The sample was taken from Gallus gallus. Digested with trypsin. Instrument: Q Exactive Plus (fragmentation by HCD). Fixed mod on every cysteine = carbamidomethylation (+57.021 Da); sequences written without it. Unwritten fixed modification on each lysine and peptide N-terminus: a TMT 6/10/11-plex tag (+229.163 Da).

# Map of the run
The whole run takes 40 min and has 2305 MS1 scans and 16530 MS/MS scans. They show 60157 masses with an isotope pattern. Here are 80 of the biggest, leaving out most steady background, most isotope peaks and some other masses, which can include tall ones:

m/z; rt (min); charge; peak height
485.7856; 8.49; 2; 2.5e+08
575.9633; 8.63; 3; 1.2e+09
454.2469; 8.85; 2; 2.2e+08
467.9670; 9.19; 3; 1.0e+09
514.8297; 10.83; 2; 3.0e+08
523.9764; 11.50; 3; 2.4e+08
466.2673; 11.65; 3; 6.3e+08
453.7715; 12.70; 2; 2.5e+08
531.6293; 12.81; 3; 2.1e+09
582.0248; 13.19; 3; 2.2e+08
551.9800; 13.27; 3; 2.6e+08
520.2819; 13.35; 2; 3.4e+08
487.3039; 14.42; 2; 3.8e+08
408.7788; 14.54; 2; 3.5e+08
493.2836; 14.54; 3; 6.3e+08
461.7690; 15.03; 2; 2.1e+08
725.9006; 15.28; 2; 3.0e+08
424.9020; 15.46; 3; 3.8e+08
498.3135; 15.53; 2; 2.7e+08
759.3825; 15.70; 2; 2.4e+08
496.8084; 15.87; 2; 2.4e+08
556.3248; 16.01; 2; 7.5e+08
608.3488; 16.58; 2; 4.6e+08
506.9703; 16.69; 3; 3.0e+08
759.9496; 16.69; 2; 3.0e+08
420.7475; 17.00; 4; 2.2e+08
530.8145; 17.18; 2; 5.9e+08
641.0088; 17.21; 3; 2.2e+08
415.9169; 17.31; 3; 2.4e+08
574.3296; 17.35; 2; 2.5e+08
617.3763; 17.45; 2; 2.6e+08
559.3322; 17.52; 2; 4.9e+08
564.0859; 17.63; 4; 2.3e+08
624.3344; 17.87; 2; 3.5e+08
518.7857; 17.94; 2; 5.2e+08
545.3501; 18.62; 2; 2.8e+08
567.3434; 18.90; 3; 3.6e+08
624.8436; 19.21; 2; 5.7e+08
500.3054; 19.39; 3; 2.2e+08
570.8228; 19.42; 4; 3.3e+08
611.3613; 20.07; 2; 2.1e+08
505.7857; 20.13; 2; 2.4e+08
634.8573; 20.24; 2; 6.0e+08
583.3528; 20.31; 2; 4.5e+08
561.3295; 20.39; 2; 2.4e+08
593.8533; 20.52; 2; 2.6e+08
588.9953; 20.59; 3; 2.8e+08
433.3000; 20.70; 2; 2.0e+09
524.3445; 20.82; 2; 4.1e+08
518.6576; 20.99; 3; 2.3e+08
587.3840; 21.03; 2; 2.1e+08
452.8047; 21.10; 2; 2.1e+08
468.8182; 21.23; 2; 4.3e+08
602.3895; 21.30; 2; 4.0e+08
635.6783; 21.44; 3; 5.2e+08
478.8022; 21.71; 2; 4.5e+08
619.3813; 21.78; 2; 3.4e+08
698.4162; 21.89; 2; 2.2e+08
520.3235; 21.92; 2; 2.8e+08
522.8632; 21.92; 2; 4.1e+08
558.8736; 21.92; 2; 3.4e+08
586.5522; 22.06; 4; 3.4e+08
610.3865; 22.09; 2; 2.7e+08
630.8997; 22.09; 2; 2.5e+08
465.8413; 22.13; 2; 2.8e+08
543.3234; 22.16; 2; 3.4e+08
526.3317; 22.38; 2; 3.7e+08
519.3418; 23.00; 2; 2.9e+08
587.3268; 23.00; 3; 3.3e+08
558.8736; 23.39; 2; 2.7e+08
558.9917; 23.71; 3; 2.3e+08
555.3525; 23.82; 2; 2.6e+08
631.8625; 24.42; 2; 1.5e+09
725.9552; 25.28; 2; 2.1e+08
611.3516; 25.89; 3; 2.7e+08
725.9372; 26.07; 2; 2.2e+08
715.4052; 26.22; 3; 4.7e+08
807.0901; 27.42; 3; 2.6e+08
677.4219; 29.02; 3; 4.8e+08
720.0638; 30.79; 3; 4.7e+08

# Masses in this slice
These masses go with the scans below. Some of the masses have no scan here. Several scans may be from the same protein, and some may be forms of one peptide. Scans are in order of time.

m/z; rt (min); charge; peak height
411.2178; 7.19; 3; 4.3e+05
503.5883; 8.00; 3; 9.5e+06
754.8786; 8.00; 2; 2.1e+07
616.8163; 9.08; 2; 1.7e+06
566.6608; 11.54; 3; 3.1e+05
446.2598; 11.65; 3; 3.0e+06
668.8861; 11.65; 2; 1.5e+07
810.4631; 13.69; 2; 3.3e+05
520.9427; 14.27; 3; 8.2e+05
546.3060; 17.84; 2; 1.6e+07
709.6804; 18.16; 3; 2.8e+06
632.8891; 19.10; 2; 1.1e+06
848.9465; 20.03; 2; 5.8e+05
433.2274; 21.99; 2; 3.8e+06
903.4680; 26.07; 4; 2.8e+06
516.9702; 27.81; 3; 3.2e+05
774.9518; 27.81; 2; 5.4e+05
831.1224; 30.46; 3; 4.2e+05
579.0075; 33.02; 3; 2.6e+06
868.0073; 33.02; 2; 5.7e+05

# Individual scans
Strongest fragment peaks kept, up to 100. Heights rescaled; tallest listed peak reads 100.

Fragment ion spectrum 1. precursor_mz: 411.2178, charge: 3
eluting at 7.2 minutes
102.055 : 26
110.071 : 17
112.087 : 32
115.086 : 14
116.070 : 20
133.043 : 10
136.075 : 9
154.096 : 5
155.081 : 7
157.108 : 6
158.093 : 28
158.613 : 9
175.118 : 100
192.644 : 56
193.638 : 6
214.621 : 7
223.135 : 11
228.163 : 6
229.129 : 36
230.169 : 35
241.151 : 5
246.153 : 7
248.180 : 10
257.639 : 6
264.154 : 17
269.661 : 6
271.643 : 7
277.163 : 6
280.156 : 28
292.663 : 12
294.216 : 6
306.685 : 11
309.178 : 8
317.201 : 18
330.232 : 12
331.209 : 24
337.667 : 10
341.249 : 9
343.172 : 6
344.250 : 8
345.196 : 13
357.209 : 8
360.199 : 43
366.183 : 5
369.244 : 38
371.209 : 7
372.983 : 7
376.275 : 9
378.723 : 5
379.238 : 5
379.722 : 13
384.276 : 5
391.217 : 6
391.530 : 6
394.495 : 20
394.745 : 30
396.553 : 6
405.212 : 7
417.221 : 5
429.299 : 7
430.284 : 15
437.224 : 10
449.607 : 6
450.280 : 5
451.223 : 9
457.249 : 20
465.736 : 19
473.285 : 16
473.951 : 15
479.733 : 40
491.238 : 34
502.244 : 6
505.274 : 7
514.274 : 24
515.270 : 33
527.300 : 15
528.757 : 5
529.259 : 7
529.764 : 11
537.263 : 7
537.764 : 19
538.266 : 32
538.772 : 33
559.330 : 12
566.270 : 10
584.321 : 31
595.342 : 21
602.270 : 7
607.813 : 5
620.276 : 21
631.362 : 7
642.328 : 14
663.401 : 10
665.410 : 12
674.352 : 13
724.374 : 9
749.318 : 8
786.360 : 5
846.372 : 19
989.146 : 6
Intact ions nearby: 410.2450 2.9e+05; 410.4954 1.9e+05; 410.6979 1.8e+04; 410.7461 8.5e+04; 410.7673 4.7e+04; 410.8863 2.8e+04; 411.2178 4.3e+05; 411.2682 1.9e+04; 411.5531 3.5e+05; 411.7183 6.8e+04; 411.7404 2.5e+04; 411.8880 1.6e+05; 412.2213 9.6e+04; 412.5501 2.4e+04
Fragment ions: immonium R-NH3 112.087, y1-H2O 157.108, y1-NH3 158.093, y1 175.118, y5^2 229.129, cleaved tag 230.169, y2 246.153, y6^2 257.639, y4-NH3 343.172, y4 360.199, parent-H2O^3 405.212, y5 457.249, y6 514.274, y8 642.328
ID: M[Oxidation]VNGAGPGGAR (possible)
Source protein: V-type proton ATPase subunit B (ATP6V1B, P49712), if the peptide is right

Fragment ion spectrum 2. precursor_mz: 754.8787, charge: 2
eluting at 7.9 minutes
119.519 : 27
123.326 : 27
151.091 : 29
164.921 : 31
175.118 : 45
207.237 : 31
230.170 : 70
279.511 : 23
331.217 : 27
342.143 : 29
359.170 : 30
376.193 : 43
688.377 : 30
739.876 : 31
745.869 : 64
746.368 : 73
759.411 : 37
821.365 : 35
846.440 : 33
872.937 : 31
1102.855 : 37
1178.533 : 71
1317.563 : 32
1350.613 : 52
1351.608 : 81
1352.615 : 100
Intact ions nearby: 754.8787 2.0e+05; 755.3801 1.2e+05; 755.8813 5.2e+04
Fragment ions: y1 175.118, cleaved tag 230.170, b1 331.217, y3-NH3 359.170, y3 376.193, b6 688.377, parent-H2O^2 745.869, parent-NH3^2 746.368, b7 759.411, y8 821.365, b8 846.440, y13 1178.533
ID: TGSGGVASASESNR (probable)
Source protein: Splicing factor 3A subunit 2 (SF3A2, Q66VY4)

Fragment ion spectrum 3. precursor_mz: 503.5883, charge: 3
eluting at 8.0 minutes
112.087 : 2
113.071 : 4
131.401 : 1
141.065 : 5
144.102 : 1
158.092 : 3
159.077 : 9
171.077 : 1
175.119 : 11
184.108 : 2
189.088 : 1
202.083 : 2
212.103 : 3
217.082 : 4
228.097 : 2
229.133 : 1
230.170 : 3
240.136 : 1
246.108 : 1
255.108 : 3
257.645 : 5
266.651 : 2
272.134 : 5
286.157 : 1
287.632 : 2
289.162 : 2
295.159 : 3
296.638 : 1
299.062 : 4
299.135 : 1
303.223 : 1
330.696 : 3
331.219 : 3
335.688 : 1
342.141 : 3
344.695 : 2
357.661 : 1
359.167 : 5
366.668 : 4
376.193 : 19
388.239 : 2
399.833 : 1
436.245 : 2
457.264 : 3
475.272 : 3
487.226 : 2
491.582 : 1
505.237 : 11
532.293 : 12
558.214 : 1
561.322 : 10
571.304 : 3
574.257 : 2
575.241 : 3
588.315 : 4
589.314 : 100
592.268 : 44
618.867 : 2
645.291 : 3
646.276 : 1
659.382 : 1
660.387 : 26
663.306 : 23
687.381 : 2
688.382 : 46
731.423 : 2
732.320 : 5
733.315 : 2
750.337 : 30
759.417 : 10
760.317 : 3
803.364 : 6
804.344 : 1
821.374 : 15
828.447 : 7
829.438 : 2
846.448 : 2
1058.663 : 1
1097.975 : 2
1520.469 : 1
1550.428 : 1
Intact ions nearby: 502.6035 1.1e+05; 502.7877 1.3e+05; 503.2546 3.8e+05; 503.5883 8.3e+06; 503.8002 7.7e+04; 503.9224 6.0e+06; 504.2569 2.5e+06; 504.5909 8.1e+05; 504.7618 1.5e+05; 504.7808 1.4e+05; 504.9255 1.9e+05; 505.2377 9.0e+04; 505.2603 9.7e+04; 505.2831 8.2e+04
The same neutral mass as scan 2, in a different charge state and at about the same time. Shared peaks include scan 2's b1, b6, b7, b8, y1, y3 and y8.
Fragment ions: immonium R-NH3 112.087, internal-AS-H2O 141.065, y1-NH3 158.092, internal-AS 159.077, y1 175.119, internal-SE-CO 189.088, internal-SN 202.083, internal-SE 217.082, internal-SAS-H2O 228.097, cleaved tag 230.170, internal-SAS 246.108, y2-NH3 272.134, y5-H2O^2 287.632, y2 289.162, y5^2 296.638, a1 303.223, b1 331.219, y3-NH3 359.167, y7-H2O^2 366.668, y3 376.193, b2 388.239, b3-H2O 457.264, b3 475.272, y4-H2O 487.226, y4 505.237, b4 532.293, a5 561.322, b5-H2O 571.304, y5-H2O 574.257, y5-NH3 575.241, b5 589.314, y5 592.268, y6-H2O 645.291, y6-NH3 646.276, a6 660.387, y6 663.306, b6 688.382, a7 731.423, y7-H2O 732.320, y7-NH3 733.315, y7 750.337, b7 759.417, y8-H2O 803.364, y8-NH3 804.344, y8 821.374, b8-H2O 828.447, b8 846.448
ID: TGSGGVASASESNR (confident)
Source protein: Splicing factor 3A subunit 2 (SF3A2, Q66VY4)

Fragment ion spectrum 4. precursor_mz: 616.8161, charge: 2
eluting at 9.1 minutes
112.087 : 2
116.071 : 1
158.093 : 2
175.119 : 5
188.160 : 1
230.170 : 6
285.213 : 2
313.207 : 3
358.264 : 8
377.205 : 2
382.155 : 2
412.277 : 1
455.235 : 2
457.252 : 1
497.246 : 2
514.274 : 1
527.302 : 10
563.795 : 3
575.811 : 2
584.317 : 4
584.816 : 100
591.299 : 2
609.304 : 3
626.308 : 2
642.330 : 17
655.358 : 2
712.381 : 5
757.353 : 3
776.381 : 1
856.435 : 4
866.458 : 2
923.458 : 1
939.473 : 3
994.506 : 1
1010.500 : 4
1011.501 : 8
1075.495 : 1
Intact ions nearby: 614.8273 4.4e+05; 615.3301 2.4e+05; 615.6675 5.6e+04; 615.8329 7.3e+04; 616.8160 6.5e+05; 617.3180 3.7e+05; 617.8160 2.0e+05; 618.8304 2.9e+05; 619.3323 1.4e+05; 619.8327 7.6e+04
Fragment ions: immonium R-NH3 112.087, y1-NH3 158.093, y1 175.119, cleaved tag 230.170, b1 377.205, b2-CH4SO 412.277, y5 457.252, y6-NH3 497.246, y6 514.274, b3-CH4SO 527.302, parent-CH4SO^2 584.816, b3 591.299, y8 642.330, b5-CH4SO 655.358, b6-CH4SO 712.381, y9 757.353, b6 776.381, y10 856.435, b8-CH4SO 866.458
ID: M[Oxidation]VN[Deamidated]GAGPGGAR (confident)
Source protein: V-type proton ATPase subunit B (ATP6V1B, P49712)

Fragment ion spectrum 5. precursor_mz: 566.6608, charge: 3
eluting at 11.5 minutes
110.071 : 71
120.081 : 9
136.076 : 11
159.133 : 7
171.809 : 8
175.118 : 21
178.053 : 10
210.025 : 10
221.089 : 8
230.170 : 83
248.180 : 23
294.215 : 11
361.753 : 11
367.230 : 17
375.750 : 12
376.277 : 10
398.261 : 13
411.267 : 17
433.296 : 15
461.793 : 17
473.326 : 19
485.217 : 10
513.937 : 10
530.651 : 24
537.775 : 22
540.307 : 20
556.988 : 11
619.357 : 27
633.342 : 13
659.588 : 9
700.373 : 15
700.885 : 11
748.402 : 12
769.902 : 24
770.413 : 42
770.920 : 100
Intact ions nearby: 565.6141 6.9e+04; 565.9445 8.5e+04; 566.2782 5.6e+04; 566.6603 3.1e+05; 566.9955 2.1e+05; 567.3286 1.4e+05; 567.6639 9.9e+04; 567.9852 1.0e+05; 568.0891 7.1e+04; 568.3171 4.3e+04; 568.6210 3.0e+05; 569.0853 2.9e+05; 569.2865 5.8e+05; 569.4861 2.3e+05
Fragment ions: immonium Y 136.076, cleaved tag 230.170, b1^2 294.215, b2-NH3^2 367.230, b2^2 375.750, y1 376.277, b3^2 411.267, y2 433.296, b5^2 540.307, y4 619.357, b7^2 633.342, y5 748.402
ID: KYAEEGEGK (confident)
Source protein: Chromodomain helicase DNA binding protein 9 (CHD9, A0A8V0ZM70)

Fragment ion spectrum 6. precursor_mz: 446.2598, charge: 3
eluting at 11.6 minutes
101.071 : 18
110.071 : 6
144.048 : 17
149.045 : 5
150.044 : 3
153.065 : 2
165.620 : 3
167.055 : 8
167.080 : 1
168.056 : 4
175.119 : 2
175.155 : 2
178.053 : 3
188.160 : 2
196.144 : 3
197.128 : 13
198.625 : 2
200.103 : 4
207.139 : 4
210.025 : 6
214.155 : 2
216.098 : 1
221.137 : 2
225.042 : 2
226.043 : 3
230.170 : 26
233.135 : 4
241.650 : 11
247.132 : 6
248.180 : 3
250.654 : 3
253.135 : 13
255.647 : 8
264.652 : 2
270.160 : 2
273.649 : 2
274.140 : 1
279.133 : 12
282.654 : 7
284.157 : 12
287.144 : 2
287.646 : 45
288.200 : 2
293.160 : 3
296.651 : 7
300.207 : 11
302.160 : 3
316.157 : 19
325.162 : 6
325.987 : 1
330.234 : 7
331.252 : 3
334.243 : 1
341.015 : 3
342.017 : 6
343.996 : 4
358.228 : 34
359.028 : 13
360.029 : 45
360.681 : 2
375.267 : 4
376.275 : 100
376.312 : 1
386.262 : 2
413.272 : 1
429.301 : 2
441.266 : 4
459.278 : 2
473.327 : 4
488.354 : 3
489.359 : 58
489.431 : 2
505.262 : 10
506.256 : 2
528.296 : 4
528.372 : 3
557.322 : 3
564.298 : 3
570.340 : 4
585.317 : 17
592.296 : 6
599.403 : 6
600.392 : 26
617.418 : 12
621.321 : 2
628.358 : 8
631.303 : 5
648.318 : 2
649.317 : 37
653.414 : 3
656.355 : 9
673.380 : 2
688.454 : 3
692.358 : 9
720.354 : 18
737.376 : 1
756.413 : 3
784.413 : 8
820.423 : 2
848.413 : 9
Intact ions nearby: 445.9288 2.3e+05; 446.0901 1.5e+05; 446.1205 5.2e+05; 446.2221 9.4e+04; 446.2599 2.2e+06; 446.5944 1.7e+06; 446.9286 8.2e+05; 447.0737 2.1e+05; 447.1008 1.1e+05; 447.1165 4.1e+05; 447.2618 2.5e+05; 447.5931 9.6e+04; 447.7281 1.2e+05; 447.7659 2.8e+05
Fragment ions: immonium Q 101.071, internal-SGA 216.098, cleaved tag 230.170, a1 330.234, b1 358.228, y1 376.275, b2-CH4SO 441.266, y2 489.359, b2 505.262, b3-CH4SO 528.296, a3 564.298, b4-CH4SO 585.317, b3 592.296, y3-H2O 599.403, y3-NH3 600.392, y3 617.418, a4 621.321, b4-H2O 631.303, b4 649.317, b5-CH4SO 656.355, y4 688.454, a5 692.358, b5 720.354, b6-CH4SO 784.413, b6 848.413
ID: QM[Oxidation]SGAQIK (confident)
Source protein: Poly(rC) binding protein 2 (PCBP2, A0A8V1A118)

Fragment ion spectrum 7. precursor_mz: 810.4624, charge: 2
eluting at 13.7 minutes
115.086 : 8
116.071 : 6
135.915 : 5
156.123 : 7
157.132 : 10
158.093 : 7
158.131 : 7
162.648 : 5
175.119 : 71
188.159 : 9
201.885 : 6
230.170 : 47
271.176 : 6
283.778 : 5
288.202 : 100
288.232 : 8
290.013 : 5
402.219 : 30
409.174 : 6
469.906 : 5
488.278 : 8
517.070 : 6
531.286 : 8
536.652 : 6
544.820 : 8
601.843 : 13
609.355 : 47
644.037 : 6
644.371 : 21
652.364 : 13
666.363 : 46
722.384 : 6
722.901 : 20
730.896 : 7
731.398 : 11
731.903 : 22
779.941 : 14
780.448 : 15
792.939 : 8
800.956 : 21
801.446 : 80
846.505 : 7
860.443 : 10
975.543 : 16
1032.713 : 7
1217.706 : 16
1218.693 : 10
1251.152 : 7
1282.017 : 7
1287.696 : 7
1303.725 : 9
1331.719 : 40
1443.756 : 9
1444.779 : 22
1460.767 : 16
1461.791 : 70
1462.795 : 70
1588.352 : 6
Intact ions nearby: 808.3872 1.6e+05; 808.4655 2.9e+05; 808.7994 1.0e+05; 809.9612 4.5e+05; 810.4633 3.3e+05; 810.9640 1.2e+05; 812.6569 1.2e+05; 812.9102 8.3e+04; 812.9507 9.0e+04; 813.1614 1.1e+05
Fragment ions: y1-NH3 158.093, y1 175.119, cleaved tag 230.170, y2-NH3 271.176, y2 288.202, b2 402.219, b5^2 488.278, y4 531.286, b6^2 544.820, b7^2 601.843, y8^2 609.355, y5 644.371, b8^2 666.363, b9^2 722.901, parent-H2O^2 800.956, parent-NH3^2 801.446, b4 846.505, y7 860.443, b5 975.543, y8 1217.706, a8 1303.725, b8 1331.719
ID: GDKSEINEIR via the M+1 peak (confident)
Source protein: peptidylprolyl isomerase (PPIG, A0A8V0ZU13)

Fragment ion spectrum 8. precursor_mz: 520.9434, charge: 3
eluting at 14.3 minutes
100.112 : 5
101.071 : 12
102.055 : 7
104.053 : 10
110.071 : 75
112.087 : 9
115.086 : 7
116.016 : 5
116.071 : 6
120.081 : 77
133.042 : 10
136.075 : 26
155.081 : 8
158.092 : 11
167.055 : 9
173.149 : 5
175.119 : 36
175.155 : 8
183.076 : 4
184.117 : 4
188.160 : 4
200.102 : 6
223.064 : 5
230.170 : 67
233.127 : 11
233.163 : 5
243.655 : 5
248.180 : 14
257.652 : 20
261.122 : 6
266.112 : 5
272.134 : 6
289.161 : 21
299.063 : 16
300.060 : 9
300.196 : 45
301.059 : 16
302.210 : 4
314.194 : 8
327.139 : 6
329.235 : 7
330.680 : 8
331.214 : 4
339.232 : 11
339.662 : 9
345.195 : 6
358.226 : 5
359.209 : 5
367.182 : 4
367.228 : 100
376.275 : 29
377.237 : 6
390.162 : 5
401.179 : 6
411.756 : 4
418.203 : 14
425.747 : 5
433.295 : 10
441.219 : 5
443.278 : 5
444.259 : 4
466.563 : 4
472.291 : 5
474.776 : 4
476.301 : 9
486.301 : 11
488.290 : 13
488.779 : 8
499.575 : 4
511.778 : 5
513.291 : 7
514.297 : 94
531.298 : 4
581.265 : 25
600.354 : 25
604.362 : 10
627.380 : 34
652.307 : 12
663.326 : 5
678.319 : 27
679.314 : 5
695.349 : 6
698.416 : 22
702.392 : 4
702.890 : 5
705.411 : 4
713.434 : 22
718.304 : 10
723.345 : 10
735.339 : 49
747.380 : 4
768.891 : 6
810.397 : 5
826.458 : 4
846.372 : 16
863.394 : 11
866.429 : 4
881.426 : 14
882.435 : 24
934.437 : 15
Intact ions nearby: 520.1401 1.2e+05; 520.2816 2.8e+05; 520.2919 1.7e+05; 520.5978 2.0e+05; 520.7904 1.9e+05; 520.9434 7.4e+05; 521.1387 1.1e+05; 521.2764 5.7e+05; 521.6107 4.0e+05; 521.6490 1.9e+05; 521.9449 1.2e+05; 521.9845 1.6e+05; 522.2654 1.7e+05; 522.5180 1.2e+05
Fragment ions: immonium Q 101.071, immonium E 102.055, immonium H 110.071, immonium R-NH3 112.087, immonium F 120.081, immonium Y 136.075, internal-GP 155.081, y1-NH3 158.092, y1 175.119, b1^2 184.117, internal-AQ 200.102, cleaved tag 230.170, internal-PY-CO 233.127, b2^2 257.652, internal-PY 261.122, y2-NH3 272.134, y2 289.161, b3^2 314.194, a1 339.232, y5^2 339.662, b1 367.228, internal-PYE 390.162, y3-NH3 401.179, y3 418.203, a2 486.301, b2 514.297, y4 581.265, b3 627.380, y5 678.319, b4 698.416, y6 735.339, y7-NH3 846.372, y7 863.394, y8 934.437
ID: HFIAQGPYENR (confident)
Source protein: a variant or close relative of V-type proton ATPase subunit B (ATP6V1B, P49712)

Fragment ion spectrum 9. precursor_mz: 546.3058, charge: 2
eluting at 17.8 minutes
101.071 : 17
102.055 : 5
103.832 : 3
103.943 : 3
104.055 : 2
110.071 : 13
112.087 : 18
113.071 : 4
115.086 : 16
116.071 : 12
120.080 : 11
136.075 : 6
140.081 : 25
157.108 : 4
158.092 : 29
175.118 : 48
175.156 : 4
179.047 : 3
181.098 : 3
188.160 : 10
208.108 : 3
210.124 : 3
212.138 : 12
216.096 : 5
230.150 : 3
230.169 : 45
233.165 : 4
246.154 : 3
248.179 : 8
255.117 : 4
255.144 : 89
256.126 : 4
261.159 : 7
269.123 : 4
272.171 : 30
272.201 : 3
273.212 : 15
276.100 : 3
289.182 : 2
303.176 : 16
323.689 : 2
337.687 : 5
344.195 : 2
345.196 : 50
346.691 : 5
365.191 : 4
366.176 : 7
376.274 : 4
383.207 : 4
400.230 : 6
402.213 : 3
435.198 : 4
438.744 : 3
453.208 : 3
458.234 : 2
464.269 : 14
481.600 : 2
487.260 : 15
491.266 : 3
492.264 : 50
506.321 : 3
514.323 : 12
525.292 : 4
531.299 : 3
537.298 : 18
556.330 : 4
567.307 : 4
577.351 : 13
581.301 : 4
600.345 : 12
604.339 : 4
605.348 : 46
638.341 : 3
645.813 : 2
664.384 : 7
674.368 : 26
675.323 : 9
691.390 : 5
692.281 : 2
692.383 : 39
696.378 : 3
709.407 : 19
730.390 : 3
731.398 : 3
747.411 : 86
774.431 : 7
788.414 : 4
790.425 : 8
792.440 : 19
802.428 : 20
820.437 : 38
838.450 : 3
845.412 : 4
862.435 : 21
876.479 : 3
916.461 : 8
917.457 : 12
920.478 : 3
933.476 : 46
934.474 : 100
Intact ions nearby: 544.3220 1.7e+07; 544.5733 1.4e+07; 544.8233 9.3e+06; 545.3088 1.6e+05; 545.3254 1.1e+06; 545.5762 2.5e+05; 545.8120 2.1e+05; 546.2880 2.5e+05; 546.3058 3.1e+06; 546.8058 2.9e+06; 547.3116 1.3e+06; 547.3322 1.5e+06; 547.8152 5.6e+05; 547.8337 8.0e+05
Fragment ions: immonium Q 101.071, immonium R-NH3 112.087, immonium F 120.080, y1-H2O 157.108, y1-NH3 158.092, y1 175.118, internal-SQ 216.096, cleaved tag 230.169, internal-FL-CO 233.165, y2-NH3 255.144, internal-FL 261.159, y2 272.171, b1 345.196, y3 400.230, a2 464.269, y4 487.260, b2 492.264, parent-H2O^2 537.298, a3 577.351, y5 600.345, b3 605.348, a4 664.384, b4-H2O 674.368, b4 692.383, y6-NH3 730.390, y6 747.411, a5 792.440, b5-H2O 802.428, b5 820.437
ID: DFLSQPR (confident)
Source protein: V-type proton ATPase subunit B (ATP6V1B, P49712)

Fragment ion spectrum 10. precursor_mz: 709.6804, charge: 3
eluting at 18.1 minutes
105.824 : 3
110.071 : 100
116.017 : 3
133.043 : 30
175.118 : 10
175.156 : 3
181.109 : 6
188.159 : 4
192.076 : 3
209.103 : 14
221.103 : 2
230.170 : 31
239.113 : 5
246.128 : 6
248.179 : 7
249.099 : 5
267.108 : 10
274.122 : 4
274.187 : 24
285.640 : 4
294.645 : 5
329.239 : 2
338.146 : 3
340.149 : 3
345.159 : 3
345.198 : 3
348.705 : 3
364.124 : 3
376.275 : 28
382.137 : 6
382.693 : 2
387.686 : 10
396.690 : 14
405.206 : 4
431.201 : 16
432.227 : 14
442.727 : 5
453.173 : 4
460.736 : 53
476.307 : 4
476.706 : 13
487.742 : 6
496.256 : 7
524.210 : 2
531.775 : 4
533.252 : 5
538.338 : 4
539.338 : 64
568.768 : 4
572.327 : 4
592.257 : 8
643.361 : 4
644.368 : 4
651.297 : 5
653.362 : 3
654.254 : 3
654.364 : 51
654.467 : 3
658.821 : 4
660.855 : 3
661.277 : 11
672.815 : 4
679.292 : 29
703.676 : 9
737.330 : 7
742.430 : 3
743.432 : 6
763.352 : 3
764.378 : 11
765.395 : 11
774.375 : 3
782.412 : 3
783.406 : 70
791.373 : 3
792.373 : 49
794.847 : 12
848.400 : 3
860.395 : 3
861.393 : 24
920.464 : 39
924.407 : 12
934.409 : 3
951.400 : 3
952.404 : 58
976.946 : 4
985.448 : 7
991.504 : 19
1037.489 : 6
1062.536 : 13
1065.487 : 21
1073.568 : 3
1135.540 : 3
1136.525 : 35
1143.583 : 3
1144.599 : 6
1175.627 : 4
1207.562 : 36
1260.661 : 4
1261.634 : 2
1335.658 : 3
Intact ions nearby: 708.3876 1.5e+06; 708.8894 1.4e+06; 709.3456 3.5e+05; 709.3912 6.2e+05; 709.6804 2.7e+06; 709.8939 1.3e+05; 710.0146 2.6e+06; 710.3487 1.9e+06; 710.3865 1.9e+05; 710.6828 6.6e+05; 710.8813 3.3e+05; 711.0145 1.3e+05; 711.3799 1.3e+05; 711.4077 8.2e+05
Fragment ions: immonium H 110.071, immonium C(cam) 133.043, internal-AH-CO 181.109, internal-AH 209.103, cleaved tag 230.170, internal-HE-CO 239.113, internal-LC-CO 246.128, internal-HE-H2O 249.099, internal-HE 267.108, internal-LC 274.122, internal-AHE 338.146, internal-CLA 345.159, internal-HED-H2O 364.124, y1 376.275, internal-HED 382.137, b2 432.227, internal-AHED 453.173, y5^2 460.736, y6-NH3^2 487.742, y6^2 496.256, y7^2 531.775, y2 539.338, b3 592.257, a4 651.297, y3 654.364, b4-H2O 661.277, b10^2 672.815, b4 679.292, parent-H2O^3 703.676, b11^2 737.330, a5 764.378, y4-H2O 765.395, y4 783.406, b5 792.373, b12^2 794.847, y12^2 848.400, y5 920.464, a6 924.407, b6 952.404, y6 991.504, a7 1037.489, y7 1062.536, b7 1065.487, b8 1136.525, y8 1175.627, b9 1207.562, y9 1335.658
ID: SDCSLCLAAHEDYK (confident)
Source protein: Plexin-B2 (PLXNB2, A0A8V0X4N3)

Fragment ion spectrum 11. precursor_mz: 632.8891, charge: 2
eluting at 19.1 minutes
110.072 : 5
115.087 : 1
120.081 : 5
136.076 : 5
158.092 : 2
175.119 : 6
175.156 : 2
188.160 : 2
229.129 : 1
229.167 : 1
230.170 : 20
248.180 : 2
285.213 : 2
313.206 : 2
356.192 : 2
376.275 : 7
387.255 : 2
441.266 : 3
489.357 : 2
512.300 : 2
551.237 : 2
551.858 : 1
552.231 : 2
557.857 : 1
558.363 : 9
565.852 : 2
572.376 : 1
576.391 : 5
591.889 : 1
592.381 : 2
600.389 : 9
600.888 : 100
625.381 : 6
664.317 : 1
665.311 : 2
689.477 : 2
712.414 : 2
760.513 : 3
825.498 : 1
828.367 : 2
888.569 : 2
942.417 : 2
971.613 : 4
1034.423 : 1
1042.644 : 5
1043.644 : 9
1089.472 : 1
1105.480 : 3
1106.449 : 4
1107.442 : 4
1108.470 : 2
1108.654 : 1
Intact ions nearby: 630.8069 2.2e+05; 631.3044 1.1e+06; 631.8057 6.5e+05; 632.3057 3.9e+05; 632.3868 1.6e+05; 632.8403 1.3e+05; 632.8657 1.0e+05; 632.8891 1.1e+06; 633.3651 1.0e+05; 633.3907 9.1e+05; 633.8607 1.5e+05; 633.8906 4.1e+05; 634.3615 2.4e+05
Fragment ions: cleaved tag 230.170, y1 376.275, b2-CH4SO 441.266, y2 489.357, b3-CH4SO 512.300, y3 576.391, parent-CH4SO^2 600.888, y4 689.477, b5-CH4SO 712.414, y5 760.513, b6-CH4SO 825.498, y6 888.569
ID: M[Oxidation]QALSLK (probable)
Source protein: Nuclear pore complex protein Nup155 (NUP155, F1NPS0)

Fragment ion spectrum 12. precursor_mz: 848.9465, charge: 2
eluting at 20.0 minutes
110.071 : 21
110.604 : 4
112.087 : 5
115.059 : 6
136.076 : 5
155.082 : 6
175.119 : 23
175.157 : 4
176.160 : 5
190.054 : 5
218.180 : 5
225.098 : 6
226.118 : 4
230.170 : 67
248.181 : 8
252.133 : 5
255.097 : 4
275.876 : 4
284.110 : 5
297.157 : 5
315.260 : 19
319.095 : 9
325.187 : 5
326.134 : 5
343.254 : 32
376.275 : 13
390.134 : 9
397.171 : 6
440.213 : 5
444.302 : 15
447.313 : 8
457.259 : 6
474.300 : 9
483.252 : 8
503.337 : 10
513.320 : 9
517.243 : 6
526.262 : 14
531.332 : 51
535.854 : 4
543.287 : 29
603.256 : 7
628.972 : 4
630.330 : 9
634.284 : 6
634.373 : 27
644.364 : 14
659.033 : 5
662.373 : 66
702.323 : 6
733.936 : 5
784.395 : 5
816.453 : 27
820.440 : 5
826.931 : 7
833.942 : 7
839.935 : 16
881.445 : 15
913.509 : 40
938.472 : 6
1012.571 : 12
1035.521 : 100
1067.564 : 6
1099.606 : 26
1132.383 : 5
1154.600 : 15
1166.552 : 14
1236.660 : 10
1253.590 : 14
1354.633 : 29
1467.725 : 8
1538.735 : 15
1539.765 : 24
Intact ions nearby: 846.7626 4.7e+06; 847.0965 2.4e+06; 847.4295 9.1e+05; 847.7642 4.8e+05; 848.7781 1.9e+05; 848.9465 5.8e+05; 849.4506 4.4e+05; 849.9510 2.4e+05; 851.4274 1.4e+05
Fragment ions: immonium R-NH3 112.087, internal-PG 155.082, y1 175.119, cleaved tag 230.170, internal-PGP 252.133, a1 315.260, b1 343.254, b2 444.302, a3 503.337, b3-H2O 513.320, y5-NH3 526.262, b3 531.332, y5 543.287, b4-H2O 644.364, b4 662.373, y8 784.395, b6 816.453, parent-H2O^2 839.935, y9 881.445, b7 913.509, y10 938.472, y11 1035.521, b9 1067.564, b10 1154.600, y12 1166.552, y13 1253.590, y14 1354.633
ID: LTSMPGPPGSPPSSR (confident)
Source protein: V-type proton ATPase subunit a (a3, Q9I8C8)

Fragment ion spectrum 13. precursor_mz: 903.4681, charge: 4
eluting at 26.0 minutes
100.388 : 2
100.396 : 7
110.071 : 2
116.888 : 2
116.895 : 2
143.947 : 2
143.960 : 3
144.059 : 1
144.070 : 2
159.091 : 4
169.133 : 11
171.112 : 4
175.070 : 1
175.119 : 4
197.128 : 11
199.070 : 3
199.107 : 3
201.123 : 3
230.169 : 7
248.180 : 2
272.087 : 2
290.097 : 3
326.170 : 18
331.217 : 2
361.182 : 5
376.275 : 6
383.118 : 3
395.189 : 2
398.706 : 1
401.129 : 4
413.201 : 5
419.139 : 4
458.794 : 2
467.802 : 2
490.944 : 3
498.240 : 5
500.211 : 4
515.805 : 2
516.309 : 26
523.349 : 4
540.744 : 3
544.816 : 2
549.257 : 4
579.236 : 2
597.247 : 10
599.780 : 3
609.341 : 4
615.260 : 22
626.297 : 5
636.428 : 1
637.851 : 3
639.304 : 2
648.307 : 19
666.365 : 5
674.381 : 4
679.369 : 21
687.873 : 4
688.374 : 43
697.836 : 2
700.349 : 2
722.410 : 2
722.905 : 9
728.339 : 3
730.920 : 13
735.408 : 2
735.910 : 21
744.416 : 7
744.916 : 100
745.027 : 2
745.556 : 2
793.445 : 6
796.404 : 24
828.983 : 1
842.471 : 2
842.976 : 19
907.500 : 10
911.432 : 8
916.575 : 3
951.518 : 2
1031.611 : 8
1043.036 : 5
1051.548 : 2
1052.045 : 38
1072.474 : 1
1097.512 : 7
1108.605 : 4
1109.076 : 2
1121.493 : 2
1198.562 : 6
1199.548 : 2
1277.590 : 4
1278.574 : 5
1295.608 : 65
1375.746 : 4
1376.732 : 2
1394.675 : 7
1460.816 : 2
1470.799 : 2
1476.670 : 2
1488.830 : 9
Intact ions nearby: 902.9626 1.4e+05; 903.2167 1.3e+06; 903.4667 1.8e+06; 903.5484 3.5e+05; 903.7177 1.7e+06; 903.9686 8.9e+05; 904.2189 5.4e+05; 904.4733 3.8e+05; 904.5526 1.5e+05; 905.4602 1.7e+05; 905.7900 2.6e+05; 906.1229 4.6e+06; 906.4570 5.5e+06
Fragment ions: immonium H 110.071, y2-NH3^2 144.070, immonium W 159.091, internal-PV-CO 169.133, internal-GI 171.112, internal-SS 175.070, y1 175.119, internal-PV 197.128, internal-PT 199.107, cleaved tag 230.169, internal-SSD-H2O 272.087, internal-SSD 290.097, internal-PVE 326.170, b1 331.217, y3 361.182, y7^2 398.706, internal-PVES 413.201, internal-ESSD 419.139, b4^2 458.794, y4 498.240, internal-PTWD 500.211, b5^2 516.309, y9-NH3^2 540.744, b6^2 544.816, y9^2 549.257, y10^2 599.780, b7^2 609.341, internal-PVESSD 615.260, y5 626.297, b8^2 637.851, y11-H2O^2 639.304, y11^2 648.307, b9-H2O^2 679.369, b9^2 688.374, y12^2 697.836, b10-H2O^2 735.910, b10^2 744.916, b11^2 793.445, y7 796.404, b12^2 842.976, b13^2 907.500, y8 911.432, b5 1031.611, b16-H2O^2 1043.036, b16^2 1052.045, y9 1097.512, y10 1198.562, y11-H2O 1277.590, y11-NH3 1278.574, y11 1295.608, b9 1375.746, y12 1394.675, b10 1488.830
ID: TKVEN[Deamidated]GEGTIPVESSDIVPTWDGIQHGER via the M+1 peak (probable)
Source protein: Adenosine deaminase RNA specific (ADAR, A0A8V1AB28)

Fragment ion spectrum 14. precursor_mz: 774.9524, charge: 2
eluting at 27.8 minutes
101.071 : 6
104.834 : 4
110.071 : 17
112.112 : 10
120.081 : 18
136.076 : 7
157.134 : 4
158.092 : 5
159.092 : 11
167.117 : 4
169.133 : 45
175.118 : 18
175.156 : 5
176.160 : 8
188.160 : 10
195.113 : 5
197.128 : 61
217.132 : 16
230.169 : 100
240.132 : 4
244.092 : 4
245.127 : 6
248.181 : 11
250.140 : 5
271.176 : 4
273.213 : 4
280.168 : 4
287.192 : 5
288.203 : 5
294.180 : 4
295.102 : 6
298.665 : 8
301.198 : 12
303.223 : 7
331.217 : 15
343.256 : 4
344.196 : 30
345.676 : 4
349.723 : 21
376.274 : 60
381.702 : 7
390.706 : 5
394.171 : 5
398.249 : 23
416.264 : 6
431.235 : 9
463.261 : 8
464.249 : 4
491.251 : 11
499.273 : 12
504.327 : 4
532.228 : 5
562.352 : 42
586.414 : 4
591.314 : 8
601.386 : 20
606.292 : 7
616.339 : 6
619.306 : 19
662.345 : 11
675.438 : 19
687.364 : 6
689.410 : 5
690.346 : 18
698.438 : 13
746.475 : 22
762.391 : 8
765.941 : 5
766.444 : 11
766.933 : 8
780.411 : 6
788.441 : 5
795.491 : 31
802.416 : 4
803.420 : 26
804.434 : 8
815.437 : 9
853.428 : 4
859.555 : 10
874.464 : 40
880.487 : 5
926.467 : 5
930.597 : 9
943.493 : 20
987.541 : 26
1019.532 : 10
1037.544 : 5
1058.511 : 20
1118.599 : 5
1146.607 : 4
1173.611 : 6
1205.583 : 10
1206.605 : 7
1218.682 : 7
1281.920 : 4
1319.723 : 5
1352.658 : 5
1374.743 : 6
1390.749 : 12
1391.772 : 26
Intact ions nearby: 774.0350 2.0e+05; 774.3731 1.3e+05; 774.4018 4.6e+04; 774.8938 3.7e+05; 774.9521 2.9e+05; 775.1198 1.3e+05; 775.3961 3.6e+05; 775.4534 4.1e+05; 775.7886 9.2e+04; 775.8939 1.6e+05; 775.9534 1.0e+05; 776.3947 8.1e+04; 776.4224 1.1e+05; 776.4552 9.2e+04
Fragment ions: immonium Q 101.071, immonium W 159.092, cleaved tag 230.169, a1 303.223, b1 331.217, y1 376.274, a2 463.261, b2 491.251, y2 562.352, a3 591.314, b3 619.306, a4 662.345, y3 675.438, b4 690.346, y4 746.475, parent-H2O^2 765.941, parent-NH3^2 766.444, b5 803.420, y5 859.555, b6 874.464, y6 930.597, b7 987.541, b8 1173.611, y8 1218.682
ID: TCQALALWK (confident)
Source protein: Nuclear pore complex protein Nup155 (NUP155, F1NPS0)

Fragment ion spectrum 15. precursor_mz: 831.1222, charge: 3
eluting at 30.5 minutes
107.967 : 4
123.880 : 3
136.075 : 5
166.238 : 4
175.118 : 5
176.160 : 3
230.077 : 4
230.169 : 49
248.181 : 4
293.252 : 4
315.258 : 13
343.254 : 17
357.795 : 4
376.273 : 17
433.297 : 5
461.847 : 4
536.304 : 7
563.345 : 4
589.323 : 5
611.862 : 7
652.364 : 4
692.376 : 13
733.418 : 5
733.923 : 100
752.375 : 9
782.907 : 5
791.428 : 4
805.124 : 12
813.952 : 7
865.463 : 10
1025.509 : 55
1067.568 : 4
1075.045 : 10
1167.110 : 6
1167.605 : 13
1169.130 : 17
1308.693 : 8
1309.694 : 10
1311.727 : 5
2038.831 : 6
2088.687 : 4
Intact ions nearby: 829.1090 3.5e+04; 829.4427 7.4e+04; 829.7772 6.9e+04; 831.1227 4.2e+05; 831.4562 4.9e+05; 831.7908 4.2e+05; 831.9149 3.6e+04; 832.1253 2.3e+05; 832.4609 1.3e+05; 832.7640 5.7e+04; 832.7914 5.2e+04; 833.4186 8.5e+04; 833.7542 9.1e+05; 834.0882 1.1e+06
Fragment ions: immonium Y 136.075, cleaved tag 230.169, a1 315.258, b1 343.254, y1 376.273, y2 536.304, b3 563.345, y6^2 611.862, b4 692.376, y8^2 733.923, y4 752.375, y9^2 791.428, b10^2 813.952, y5 865.463, b7 1025.509, y14^2 1075.045
ID: LYGEFADPFKLSECK (confident)
Source protein: Nuclear pore complex protein Nup155 (NUP155, F1NPS0)

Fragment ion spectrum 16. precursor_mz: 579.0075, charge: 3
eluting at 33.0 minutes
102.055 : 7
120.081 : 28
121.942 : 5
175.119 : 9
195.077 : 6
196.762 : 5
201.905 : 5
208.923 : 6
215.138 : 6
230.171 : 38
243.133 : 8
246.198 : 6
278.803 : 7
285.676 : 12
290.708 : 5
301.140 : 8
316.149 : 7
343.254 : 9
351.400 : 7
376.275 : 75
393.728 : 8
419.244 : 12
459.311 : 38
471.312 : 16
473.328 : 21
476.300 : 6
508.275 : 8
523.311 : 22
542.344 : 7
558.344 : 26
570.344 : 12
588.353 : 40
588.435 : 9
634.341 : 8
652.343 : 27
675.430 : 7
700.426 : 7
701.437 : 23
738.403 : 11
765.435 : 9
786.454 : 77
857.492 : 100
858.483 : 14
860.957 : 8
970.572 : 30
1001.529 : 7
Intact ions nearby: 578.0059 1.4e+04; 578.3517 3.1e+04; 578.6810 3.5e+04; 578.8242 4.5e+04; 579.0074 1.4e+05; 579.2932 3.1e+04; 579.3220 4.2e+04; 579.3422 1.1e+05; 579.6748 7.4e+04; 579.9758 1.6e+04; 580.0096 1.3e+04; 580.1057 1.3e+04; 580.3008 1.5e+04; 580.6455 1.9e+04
Fragment ions: immonium E 102.055, internal-LE-CO 215.138, cleaved tag 230.171, internal-LE 243.133, internal-SLD 316.149, b1 343.254, y1 376.275, y2-CH4SO 459.311, b2 471.312, y2 523.311, b3 558.344, y3-CH4SO 588.353, y3-H2O 634.341, y4-CH4SO 701.437, y4 765.435, b5 786.454, b6 857.492, b7 970.572
ID: LQSLDALLEM[Oxidation]K (confident)
Source protein: Formin like 1 (FMNL1, A0A8V0ZV84)

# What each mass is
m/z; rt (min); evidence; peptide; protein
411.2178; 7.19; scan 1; M[Oxidation]VNGAGPGGAR (only a guess); ATP6V1B, if the peptide is right
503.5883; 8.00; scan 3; TGSGGVASASESNR; SF3A2
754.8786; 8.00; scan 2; TGSGGVASASESNR; SF3A2
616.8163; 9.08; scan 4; M[Oxidation]VN[Deamidated]GAGPGGAR; ATP6V1B
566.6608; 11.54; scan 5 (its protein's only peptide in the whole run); KYAEEGEGK; CHD9 (rests on one peptide)
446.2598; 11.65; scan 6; QM[Oxidation]SGAQIK; PCBP2
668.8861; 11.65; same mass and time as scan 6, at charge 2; QM[Oxidation]SGAQIK; PCBP2
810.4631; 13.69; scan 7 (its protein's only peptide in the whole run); GDKSEINEIR via the M+1 peak; PPIG (rests on one peptide)
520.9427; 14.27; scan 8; HFIAQGPYENR; a variant or close relative of ATP6V1B
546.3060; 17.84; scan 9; DFLSQPR; ATP6V1B
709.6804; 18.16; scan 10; SDCSLCLAAHEDYK; PLXNB2
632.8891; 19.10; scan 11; M[Oxidation]QALSLK; NUP155
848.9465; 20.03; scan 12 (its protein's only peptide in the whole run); LTSMPGPPGSPPSSR; V-type proton ATPase subunit a (Q9I8C8) (rests on one peptide)
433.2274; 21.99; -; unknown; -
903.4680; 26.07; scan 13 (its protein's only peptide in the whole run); TKVEN[Deamidated]GEGTIPVESSDIVPTWDGIQHGER via the M+1 peak; ADAR (rests on one peptide)
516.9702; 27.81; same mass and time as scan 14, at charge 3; TCQALALWK; NUP155
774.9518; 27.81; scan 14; TCQALALWK; NUP155
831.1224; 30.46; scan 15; LYGEFADPFKLSECK; NUP155
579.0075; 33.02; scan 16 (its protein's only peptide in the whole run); LQSLDALLEM[Oxidation]K; FMNL1 (rests on one peptide)
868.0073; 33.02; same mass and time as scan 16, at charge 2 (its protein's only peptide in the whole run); LQSLDALLEM[Oxidation]K; FMNL1 (rests on one peptide)

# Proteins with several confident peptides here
- Scans 4, 8 and 9: 3 peptides of V-type proton ATPase subunit B (ATP6V1B, P49712) or of its close relatives. Scan 1 may belong here too.
- Scans 11, 14 and 15: 3 peptides of Nuclear pore complex protein Nup155 (NUP155, F1NPS0). These scans cover residues 787-795, 1187-1201 and 1240-1246 of its 1388 residues.